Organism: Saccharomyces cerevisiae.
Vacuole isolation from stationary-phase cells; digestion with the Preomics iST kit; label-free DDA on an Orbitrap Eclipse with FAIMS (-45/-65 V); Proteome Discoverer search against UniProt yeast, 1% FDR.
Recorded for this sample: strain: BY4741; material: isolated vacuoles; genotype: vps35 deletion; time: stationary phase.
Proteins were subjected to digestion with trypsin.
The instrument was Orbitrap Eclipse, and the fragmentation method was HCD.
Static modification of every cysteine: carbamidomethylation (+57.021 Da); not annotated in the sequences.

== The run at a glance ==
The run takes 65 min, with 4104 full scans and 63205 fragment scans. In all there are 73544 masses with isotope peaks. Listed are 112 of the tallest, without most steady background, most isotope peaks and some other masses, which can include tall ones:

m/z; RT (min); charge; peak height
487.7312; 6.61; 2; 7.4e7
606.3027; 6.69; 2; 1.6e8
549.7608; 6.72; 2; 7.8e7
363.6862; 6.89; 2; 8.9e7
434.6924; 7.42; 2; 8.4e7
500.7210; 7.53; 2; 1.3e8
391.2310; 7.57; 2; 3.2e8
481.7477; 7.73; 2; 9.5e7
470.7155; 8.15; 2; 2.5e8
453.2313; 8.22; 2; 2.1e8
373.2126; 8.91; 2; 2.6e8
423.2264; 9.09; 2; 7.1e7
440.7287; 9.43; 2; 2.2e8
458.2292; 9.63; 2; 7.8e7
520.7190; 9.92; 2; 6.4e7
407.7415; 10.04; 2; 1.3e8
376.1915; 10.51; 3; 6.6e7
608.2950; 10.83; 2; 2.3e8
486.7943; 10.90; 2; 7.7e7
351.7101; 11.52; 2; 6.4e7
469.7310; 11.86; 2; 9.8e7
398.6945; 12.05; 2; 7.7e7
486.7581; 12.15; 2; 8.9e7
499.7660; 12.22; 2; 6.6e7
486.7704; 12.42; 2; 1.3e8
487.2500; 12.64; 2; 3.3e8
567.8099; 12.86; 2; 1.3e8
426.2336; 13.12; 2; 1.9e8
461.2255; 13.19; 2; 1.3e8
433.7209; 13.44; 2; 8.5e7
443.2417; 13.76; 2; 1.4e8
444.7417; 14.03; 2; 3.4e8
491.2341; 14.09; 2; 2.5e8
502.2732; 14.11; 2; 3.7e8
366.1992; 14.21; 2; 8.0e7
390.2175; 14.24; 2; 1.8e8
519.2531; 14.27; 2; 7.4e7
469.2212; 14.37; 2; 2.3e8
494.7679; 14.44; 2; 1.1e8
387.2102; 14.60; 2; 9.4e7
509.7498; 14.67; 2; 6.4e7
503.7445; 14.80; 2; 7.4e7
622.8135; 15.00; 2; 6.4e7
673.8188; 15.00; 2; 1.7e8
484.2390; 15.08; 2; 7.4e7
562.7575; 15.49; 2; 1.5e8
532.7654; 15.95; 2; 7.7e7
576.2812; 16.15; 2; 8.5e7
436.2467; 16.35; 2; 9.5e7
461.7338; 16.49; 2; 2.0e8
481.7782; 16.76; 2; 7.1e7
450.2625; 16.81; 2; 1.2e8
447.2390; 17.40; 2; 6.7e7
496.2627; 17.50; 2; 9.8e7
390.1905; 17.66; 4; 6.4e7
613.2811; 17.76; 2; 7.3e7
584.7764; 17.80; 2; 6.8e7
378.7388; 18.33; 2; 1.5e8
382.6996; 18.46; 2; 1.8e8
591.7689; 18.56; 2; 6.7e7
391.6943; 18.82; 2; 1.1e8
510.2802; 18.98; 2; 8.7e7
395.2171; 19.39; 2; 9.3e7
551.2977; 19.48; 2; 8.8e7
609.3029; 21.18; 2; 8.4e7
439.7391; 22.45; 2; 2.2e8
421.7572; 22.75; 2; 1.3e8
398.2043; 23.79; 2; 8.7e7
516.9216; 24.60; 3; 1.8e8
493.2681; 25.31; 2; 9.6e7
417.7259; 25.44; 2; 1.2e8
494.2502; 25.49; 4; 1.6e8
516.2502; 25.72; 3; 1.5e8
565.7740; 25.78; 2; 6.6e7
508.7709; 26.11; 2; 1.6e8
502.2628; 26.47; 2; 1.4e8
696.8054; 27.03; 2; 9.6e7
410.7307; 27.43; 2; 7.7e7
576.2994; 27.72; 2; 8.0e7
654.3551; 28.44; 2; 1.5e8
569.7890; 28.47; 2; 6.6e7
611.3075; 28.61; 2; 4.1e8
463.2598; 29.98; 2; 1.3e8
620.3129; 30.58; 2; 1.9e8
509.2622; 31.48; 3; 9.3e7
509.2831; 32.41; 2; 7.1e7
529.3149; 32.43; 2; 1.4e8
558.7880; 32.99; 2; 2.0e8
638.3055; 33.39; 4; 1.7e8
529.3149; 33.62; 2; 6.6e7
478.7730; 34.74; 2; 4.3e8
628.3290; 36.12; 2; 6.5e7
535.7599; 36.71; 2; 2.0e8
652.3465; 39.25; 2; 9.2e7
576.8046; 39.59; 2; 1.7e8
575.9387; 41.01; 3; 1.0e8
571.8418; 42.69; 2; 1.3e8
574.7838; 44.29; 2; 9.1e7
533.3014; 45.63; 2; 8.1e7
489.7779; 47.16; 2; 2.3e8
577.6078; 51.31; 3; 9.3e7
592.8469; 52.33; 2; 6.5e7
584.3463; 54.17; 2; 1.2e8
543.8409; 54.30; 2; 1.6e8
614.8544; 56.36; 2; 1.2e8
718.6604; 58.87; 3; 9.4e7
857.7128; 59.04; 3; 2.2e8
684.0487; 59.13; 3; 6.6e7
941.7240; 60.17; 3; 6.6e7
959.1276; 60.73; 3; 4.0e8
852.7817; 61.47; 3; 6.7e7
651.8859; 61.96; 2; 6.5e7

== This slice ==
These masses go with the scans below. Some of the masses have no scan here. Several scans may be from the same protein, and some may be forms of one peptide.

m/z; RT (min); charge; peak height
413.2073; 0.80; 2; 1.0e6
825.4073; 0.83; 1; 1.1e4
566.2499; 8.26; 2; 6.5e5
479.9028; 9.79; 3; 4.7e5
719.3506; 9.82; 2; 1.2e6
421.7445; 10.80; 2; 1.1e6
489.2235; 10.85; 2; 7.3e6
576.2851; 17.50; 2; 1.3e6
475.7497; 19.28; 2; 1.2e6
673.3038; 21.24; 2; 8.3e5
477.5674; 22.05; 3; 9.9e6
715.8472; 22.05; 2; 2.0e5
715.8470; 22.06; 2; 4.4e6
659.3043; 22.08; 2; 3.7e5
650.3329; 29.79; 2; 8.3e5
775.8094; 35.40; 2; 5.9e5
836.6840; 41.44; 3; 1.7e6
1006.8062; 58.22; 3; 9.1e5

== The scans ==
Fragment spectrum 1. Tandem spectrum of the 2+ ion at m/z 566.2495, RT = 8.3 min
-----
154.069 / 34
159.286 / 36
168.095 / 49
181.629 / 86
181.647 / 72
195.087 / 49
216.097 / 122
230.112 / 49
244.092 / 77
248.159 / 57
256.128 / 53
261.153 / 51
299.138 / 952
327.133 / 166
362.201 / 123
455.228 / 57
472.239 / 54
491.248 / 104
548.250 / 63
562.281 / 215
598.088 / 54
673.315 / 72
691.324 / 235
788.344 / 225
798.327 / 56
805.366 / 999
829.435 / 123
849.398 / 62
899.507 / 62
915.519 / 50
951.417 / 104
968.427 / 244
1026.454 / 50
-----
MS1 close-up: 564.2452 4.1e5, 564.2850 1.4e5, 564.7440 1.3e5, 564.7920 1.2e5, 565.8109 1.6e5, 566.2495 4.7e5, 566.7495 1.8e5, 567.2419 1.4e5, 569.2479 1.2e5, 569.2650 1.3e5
Likeliest peptide: YYNEAENTK - 99%
Peak annotations:
mz,ion
805.366,y7
299.138,a2
968.427,y8
691.324,y6
788.344,y7-NH3
562.281,y5
327.133,b2
362.201,y3
216.097,internal NT
491.248,y4
244.092,internal NE
673.315,y6-H2O
248.159,y2

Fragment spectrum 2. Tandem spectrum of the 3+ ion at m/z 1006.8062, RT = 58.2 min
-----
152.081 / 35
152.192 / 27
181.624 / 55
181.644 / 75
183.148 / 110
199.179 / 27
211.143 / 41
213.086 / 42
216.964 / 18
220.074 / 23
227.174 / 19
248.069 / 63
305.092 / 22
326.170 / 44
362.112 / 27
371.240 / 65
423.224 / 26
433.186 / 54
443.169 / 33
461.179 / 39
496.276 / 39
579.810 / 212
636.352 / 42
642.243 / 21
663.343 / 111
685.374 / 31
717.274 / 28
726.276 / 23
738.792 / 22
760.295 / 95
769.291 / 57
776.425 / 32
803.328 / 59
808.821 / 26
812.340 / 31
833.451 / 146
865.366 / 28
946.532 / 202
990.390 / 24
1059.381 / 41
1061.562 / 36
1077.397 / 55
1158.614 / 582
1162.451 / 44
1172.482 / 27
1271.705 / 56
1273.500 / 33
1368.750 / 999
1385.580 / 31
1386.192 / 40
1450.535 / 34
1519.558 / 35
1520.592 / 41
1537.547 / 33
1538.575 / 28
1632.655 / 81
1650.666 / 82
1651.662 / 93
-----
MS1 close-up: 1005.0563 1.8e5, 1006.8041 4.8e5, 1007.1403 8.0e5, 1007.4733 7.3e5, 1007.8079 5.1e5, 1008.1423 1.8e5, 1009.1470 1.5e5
Likeliest peptide: SCGGVFCQEHSSNSIPLPDLGIYEPVR - 99%
Peak annotations:
mz,ion
1368.750,y12
1158.614,y10
579.810,y10^2
946.532,y8
833.451,y7
663.343,y5
183.148,internal IP-CO
760.295,b14-H2O^2
1651.662,b15 iso1
1650.666,b15
1632.655,b15-H2O
371.240,y3
248.069,b2
769.291,b14^2
1271.705,y11
433.186,a5
326.170,internal LPD
1162.451,b10
213.086,internal PD
636.352,y11^2
211.143,internal IP
1386.192,y25^2
496.276,internal PDLGI
461.179,b5
1061.562,y9
1519.558,b14-H2O
1450.535,b13
443.169,b5-H2O
776.425,y6
865.366,b16-H2O^2
362.112,b4
423.224,internal PLPD
220.074,a2
305.092,b3

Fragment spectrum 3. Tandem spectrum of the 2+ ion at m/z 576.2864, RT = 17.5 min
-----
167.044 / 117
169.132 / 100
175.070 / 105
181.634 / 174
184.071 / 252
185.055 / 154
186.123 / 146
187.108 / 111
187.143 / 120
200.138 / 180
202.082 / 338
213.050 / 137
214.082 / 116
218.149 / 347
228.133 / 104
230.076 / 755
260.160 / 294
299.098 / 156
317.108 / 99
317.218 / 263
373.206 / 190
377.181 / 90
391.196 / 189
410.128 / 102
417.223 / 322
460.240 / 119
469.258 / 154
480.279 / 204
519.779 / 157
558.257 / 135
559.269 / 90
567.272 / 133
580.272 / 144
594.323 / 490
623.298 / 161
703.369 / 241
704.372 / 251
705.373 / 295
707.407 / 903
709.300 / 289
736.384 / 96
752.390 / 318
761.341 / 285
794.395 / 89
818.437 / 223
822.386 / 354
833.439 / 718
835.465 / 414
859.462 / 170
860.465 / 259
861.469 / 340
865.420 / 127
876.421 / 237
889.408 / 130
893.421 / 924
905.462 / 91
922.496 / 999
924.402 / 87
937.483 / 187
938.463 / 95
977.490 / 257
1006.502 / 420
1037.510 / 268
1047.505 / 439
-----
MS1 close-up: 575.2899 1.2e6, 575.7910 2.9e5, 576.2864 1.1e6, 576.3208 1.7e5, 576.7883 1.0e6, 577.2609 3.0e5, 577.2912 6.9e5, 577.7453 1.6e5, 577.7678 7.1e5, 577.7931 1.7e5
Likeliest peptide: NDSQLNYVAK - 99%
Peak annotations:
mz,ion
922.496,y8
707.407,y6
230.076,b2
594.323,y5
835.465,y7
218.149,y2
202.082,a2
317.218,y3
818.437,y7-NH3
480.279,y4
391.196,internal LNY
200.138,y2-H2O
299.098,b3-H2O
213.050,b2-NH3
317.108,b3
905.462,y8-NH3
377.181,internal NYV

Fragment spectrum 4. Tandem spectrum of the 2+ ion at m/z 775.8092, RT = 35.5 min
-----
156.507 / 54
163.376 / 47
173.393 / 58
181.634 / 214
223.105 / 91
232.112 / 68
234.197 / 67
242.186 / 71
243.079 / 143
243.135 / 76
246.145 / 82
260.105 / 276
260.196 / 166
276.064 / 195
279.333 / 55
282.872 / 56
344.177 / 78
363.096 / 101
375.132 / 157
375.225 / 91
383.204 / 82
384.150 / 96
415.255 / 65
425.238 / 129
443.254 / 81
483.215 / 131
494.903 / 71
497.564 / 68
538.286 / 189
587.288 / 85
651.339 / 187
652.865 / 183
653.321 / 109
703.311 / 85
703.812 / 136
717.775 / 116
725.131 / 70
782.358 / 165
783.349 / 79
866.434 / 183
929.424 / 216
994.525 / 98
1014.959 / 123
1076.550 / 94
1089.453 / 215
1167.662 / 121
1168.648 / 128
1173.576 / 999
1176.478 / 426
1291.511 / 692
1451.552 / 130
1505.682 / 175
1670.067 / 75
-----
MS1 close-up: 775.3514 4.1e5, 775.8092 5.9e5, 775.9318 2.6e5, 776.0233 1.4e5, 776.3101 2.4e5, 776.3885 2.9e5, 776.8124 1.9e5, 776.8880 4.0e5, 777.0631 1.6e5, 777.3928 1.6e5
Likeliest peptide: VCDSCFEDYDLK - 99%
Peak annotations:
mz,ion
1291.511,y10
1176.478,y9
260.105,b2
929.424,y7
1089.453,y8
538.286,y4
260.196,y2
782.358,y6
375.132,b3
1451.552,y11
653.321,y5
363.096,internal CDS
375.225,y3
242.186,y2-H2O
232.112,a2

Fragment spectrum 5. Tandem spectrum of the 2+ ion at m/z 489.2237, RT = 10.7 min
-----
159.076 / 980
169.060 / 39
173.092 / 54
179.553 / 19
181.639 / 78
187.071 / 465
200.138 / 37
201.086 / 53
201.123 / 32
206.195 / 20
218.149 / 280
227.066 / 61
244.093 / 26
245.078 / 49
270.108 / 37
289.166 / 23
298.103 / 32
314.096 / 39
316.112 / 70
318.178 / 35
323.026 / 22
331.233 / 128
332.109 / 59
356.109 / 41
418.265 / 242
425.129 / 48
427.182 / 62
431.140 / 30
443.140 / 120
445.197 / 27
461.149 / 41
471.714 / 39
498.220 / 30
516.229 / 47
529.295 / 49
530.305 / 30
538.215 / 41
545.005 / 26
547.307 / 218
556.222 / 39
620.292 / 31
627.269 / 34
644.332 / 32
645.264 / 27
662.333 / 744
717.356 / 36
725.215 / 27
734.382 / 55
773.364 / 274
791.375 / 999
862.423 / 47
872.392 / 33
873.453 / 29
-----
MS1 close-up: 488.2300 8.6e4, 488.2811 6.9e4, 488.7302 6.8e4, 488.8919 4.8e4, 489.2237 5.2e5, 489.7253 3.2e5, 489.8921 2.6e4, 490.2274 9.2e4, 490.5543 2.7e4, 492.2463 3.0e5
Likeliest peptide: DAEDESLAK - 99%
Peak annotations:
mz,ion
791.375,y7
159.076,a2
662.333,y6
187.071,b2
218.149,y2
773.364,y7-H2O
418.265,y4
547.307,y5
331.233,y3
316.112,b3
227.066,internal ED-H2O
332.109,internal DES
173.092,internal AE-CO
201.086,internal AE
245.078,internal ED
529.295,y5-H2O
461.149,internal EDES
169.060,b2-H2O
314.096,internal DES-H2O
200.138,y2-H2O
298.103,b3-H2O
201.123,y2-NH3
431.140,b4

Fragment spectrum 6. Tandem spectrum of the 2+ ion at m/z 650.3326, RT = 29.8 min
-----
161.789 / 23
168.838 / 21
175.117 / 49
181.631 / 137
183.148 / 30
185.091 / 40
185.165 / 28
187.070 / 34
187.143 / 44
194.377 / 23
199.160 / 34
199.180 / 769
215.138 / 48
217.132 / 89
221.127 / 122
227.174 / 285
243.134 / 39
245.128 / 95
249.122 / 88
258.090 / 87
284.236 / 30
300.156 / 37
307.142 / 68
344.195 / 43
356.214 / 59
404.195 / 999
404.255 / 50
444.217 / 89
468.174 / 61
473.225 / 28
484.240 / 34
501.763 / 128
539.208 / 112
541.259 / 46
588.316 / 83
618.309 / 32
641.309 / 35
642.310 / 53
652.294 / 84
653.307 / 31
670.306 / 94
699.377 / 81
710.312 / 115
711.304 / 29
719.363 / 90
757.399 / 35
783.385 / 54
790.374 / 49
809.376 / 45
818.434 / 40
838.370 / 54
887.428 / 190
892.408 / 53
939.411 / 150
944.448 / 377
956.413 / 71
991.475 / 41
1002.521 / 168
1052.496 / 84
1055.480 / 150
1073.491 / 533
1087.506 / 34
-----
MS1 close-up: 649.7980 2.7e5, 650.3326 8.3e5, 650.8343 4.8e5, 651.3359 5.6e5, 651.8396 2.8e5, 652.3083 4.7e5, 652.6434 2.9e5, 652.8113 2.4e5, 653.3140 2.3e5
Likeliest peptide: LIEGPSDAIPCK - 99%
Peak annotations:
mz,ion
404.195,y3
199.180,a2
1073.491,y10
944.448,y9
227.174,b2
887.428,y8
1055.480,y10-H2O
444.217,y8^2
258.090,internal PC
588.316,y5
307.142,y2
356.214,b3
783.385,b8
790.374,y7
215.138,internal IE-CO
185.091,internal PS
243.134,internal IE
300.156,internal IEG
484.240,internal PSDAI
187.070,internal EG

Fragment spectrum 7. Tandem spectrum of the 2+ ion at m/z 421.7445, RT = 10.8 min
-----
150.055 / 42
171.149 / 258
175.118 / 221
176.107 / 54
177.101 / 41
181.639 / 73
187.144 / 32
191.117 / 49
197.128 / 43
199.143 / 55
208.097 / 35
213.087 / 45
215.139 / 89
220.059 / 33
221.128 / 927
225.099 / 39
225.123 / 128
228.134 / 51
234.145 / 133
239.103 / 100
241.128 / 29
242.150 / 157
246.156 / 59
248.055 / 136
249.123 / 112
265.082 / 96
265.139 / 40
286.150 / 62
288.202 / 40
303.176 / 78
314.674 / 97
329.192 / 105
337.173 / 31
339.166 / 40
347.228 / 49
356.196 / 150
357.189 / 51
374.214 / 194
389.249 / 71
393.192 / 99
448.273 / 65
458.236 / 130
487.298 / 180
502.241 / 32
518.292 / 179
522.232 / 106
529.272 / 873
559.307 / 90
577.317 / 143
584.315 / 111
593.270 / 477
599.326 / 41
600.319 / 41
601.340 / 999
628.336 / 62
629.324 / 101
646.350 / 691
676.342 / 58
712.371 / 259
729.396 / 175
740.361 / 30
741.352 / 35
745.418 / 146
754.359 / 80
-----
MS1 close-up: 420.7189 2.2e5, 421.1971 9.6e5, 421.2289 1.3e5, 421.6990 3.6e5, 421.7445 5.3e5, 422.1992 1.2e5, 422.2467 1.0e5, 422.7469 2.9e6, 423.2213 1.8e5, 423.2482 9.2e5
Likeliest peptide: LQNLAQR - 99%
Peak annotations:
mz,ion
601.340,y5
712.371,y6-NH3
175.118,y1
374.214,y3
487.298,y4
729.396,y6
242.150,b2
356.196,b3
225.123,b2-NH3
584.315,y5-NH3
303.176,y2
286.150,y2-NH3
357.189,y3-NH3
339.166,b3-NH3

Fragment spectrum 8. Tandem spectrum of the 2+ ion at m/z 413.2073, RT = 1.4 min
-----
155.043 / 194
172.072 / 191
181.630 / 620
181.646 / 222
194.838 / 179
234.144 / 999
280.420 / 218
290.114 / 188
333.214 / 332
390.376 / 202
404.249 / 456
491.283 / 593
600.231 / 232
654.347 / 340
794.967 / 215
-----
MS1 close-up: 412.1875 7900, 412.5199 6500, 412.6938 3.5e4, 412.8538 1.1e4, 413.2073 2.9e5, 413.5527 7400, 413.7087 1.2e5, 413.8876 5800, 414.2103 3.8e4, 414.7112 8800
Likeliest peptide: GNYSAVSK - 99%
Peak annotations:
mz,ion
234.144,y2
491.283,y5
404.249,y4
654.347,y6
333.214,y3
155.043,b2-NH3
172.072,b2

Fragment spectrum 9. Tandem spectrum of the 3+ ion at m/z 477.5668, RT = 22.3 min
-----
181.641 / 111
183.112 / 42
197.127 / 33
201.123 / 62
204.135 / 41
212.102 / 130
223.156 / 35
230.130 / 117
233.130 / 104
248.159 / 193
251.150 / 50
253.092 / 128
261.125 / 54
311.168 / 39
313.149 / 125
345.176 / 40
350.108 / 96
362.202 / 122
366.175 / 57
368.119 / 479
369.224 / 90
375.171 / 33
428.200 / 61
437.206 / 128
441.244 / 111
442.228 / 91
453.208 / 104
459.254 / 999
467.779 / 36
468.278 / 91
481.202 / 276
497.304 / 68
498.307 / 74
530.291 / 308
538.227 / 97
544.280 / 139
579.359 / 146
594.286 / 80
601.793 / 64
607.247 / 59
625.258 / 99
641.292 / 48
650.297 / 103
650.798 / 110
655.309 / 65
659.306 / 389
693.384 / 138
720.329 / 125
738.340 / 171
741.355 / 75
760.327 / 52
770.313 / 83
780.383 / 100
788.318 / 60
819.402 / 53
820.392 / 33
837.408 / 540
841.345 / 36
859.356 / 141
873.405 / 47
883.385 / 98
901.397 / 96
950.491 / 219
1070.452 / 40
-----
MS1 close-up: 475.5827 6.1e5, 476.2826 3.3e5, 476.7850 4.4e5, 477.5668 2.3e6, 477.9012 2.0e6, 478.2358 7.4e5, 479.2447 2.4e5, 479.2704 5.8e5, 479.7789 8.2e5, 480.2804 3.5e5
Likeliest peptide: IDDHLGSYAPNTK - 99%
Peak annotations:
mz,ion
459.254,y4
837.408,y8
368.119,internal DDH
659.306,y12^2
530.291,y5
481.202,b4
950.491,y9
248.159,y2
738.340,b7
544.280,y10^2
212.102,internal PN
253.092,internal DH
313.149,internal PNT
720.329,b7-H2O
362.202,y3
230.130,y4^2
441.244,y4-H2O
650.798,y12-H2O^2 iso1
453.208,a4
650.297,y12-H2O^2
780.383,y7
883.385,b8-H2O
901.397,b8
442.228,y4-NH3
594.286,b5
601.793,y11^2
201.123,a2
366.175,internal DHL
819.402,y8-H2O
251.150,internal HL
873.405,a8
345.176,y3-NH3
223.156,internal HL-CO

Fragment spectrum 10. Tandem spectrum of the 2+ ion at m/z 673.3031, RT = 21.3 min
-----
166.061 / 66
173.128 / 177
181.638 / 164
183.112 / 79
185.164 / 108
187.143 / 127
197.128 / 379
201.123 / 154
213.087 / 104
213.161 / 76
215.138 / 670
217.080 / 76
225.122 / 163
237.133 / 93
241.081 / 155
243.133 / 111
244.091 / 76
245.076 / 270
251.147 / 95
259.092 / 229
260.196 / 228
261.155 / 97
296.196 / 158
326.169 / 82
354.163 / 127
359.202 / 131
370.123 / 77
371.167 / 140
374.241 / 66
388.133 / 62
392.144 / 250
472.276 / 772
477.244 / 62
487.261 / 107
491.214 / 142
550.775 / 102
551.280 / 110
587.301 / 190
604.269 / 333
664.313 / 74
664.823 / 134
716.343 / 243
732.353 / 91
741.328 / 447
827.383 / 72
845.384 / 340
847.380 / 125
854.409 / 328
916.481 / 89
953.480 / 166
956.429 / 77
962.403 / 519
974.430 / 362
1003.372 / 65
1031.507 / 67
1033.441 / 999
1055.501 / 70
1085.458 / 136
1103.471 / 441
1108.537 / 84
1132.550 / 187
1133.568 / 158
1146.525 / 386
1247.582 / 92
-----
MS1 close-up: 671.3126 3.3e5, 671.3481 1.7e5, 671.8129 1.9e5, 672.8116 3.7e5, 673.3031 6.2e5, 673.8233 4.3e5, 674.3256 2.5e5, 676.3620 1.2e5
Likeliest peptide: EIEEEEDPDLK - 99%
Peak annotations:
mz,ion
472.276,y4
215.138,a2
1103.471,y9
974.430,y8
845.384,y7
716.343,y6
260.196,y2
587.301,y5
225.122,b2-H2O
1085.458,y9-H2O
354.163,b3-H2O
243.133,b2
326.169,internal PDL
370.123,internal EEE-H2O
827.383,y7-H2O
388.133,internal EEE

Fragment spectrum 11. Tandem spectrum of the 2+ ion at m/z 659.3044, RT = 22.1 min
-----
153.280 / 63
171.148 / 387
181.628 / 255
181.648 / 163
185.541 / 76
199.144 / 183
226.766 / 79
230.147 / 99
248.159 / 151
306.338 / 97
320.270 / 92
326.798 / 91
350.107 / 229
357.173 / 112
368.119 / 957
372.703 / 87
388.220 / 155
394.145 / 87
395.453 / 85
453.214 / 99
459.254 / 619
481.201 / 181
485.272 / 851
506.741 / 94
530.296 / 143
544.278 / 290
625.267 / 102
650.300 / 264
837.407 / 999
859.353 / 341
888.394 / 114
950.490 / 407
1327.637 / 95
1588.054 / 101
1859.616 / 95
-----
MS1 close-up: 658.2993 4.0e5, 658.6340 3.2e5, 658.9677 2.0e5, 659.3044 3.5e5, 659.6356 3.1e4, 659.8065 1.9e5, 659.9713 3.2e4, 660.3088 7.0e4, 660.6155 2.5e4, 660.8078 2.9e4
Compared with scan 9, the neutral mass is about 113.08 Da lighter. The peaks in common include that scan's y2, y4, y5, y8, y9 and y10^2. Moved by the same mass: that scan's b4 to 368.119 (b3 here), b5 to 481.201 (b4 here).
Likeliest peptide: DDHLGSYAPNTK - 99%
Peak annotations:
mz,ion
837.407,y8
368.119,b3
459.254,y4
950.490,y9
859.353,b8
544.278,y10^2
650.300,prec-H2O^2
350.107,b3-H2O
481.201,b4
248.159,y2
530.296,y5
230.147,y2-H2O

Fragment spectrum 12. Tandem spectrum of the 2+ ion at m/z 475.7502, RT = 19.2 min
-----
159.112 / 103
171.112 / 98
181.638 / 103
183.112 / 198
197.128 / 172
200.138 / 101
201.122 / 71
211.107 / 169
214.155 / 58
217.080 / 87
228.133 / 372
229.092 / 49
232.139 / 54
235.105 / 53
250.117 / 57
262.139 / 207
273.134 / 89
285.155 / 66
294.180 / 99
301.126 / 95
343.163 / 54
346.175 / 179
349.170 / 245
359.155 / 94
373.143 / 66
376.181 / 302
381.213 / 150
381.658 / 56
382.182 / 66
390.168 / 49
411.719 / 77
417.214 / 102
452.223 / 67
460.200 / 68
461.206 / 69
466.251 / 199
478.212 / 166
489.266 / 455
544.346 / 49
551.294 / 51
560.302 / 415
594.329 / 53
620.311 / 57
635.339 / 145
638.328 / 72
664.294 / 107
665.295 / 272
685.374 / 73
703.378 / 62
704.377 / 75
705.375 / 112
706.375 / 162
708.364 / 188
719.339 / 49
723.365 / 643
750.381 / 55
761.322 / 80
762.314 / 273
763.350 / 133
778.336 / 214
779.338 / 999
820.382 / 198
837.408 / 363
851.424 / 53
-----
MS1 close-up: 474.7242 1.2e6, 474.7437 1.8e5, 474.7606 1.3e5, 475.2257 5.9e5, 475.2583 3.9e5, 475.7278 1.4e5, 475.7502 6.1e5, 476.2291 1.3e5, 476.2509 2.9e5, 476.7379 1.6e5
Likeliest peptide: LNYALNDK - 99%
Peak annotations:
mz,ion
723.365,y6
489.266,y4
560.302,y5
228.133,b2
837.408,y7
376.181,y3
262.139,y2
820.382,y7-NH3
211.107,b2-NH3
200.138,a2
359.155,y3-NH3
343.163,internal LND
Further peaks fit a co-eluting peptide: GINWESDK (2+, m/z 474.72): b2 171.112, b3 285.155, y3 349.170, y4 478.212, y5 664.294, y6 778.336

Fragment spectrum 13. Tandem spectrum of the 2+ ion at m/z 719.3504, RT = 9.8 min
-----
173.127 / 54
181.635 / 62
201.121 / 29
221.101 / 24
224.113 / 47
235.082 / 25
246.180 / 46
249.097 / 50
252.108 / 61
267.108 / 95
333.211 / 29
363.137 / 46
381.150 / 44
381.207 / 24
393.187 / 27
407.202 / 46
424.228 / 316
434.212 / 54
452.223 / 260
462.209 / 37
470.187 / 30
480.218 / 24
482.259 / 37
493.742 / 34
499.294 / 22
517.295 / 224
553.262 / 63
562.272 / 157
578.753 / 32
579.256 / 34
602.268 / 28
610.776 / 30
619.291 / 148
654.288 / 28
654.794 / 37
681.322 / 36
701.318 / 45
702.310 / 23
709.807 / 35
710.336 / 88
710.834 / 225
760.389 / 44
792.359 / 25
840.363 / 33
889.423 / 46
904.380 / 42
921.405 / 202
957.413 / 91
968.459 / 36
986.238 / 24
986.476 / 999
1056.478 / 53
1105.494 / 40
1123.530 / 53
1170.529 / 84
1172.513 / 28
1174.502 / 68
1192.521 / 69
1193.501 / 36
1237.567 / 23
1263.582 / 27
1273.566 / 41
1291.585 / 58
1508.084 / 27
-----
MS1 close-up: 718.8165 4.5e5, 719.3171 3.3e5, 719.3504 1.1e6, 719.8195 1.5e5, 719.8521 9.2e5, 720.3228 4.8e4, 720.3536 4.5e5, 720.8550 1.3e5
Likeliest peptide: SLNHPENEPSSVK - 99%
Peak annotations:
mz,ion
986.476,y9
424.228,a4
452.223,b4
710.834,prec-NH3^2
517.295,y5
921.405,b8
562.272,y10^2
619.291,y11^2
710.336,prec-H2O^2
1192.521,b11
1174.502,b11-H2O
553.262,y10-H2O^2
252.108,internal NH
1291.585,b12
173.127,a2
434.212,b4-H2O
1123.530,y10
224.113,internal NH-CO
246.180,y2
889.423,y8
760.389,y7
904.380,b8-NH3
1273.566,b12-H2O
1105.494,b10
968.459,y9-H2O
493.742,y9^2
470.187,internal PENE
610.776,y11-NH3^2
333.211,y3
201.121,b2
792.359,b7
1237.567,y11

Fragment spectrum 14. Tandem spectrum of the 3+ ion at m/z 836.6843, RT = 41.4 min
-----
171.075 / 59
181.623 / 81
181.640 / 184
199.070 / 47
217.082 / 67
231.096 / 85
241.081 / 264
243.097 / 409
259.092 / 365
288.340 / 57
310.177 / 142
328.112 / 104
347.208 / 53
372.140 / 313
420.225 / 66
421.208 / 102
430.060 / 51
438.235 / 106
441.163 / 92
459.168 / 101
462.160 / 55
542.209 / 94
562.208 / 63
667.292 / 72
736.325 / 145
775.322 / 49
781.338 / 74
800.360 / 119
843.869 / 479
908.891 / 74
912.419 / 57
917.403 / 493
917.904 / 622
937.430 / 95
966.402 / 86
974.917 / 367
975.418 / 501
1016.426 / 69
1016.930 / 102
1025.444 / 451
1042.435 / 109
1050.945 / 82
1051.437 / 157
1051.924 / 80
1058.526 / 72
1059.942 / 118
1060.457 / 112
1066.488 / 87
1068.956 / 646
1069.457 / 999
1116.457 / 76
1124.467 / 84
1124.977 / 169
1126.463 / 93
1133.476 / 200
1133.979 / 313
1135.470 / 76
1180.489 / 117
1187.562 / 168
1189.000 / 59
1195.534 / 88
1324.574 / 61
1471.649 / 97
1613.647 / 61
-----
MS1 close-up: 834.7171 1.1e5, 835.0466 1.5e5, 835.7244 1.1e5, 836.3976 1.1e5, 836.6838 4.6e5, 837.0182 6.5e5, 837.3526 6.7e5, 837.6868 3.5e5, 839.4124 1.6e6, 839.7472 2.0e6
Likeliest peptide: (ac)-AEESTDFSQFEEERNNDQYK - 99%
Peak annotations:
mz,ion
1069.457,y17^2 iso1
1068.956,y17^2
917.904,y14^2 iso1
975.418,y15^2 iso1
917.403,y14^2
843.869,y13^2
1025.444,y16^2
243.097,b2
974.917,y15^2
259.092,internal EE
1133.979,y18^2 iso1
372.140,b3
241.081,internal EE-H2O
1133.476,y18^2
1124.977,y18-NH3^2
736.325,y11^2
310.177,y2
800.360,y12^2
1059.942,y17-H2O^2
1060.457,y17-NH3^2
438.235,y3
421.208,y3-NH3
1016.930,y16-NH3^2
459.168,b4
1471.649,y11
542.209,b5-H2O
441.163,b4-H2O
1195.534,y9
1066.488,y8
966.402,y15-NH3^2
231.096,internal EE-CO
1124.467,y18-H2O^2
908.891,y14-NH3^2
781.338,y6
1016.426,y16-H2O^2
217.082,internal ES
420.225,y3-H2O
1324.574,y10
1189.000,y19-H2O^2
199.070,internal ES-H2O

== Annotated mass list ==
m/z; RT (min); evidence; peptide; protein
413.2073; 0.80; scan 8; GNYSAVSK; RDI1
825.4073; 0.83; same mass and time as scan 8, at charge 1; GNYSAVSK; RDI1
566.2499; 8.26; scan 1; YYNEAENTK; TSC10
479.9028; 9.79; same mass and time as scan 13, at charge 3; SLNHPENEPSSVK; CCS1
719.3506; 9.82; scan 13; SLNHPENEPSSVK; CCS1
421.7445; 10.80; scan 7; LQNLAQR; VPS27
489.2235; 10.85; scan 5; DAEDESLAK; RDI1
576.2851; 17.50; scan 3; NDSQLNYVAK; VPS27
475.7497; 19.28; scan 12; LNYALNDK; VPS27
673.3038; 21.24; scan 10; EIEEEEDPDLK; VPS27
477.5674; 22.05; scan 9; IDDHLGSYAPNTK; RDI1
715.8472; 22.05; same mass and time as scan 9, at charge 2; IDDHLGSYAPNTK; RDI1
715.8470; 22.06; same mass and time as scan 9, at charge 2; IDDHLGSYAPNTK; RDI1
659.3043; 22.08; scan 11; DDHLGSYAPNTK; RDI1
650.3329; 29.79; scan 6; LIEGPSDAIPCK; TSC10
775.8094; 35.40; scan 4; VCDSCFEDYDLK; VPS27
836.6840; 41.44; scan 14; (ac)-AEESTDFSQFEEERNNDQYK; RDI1
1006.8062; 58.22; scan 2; SCGGVFCQEHSSNSIPLPDLGIYEPVR; VPS27

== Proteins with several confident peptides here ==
- Scans 1 and 6: 2 peptides of 3-ketodihydrosphingosine reductase TSC10 (TSC10, P38342). These scans cover residues 27-35 and 229-240 of its 320 residues.
- Scans 2, 3, 4, 7, 10 and 12: 6 peptides of Vacuolar protein sorting-associated protein 27 (VPS27, P40343). These scans cover residues 127-136, 194-232, 297-307, 382-388 and 396-403 of its 622 residues.
- Scans 5, 8, 9, 11 and 14: 5 peptides of Rho GDP-dissociation inhibitor (RDI1, Q12434). These scans cover residues 2-21, 35-43, 140-152 and 174-181 of its 202 residues.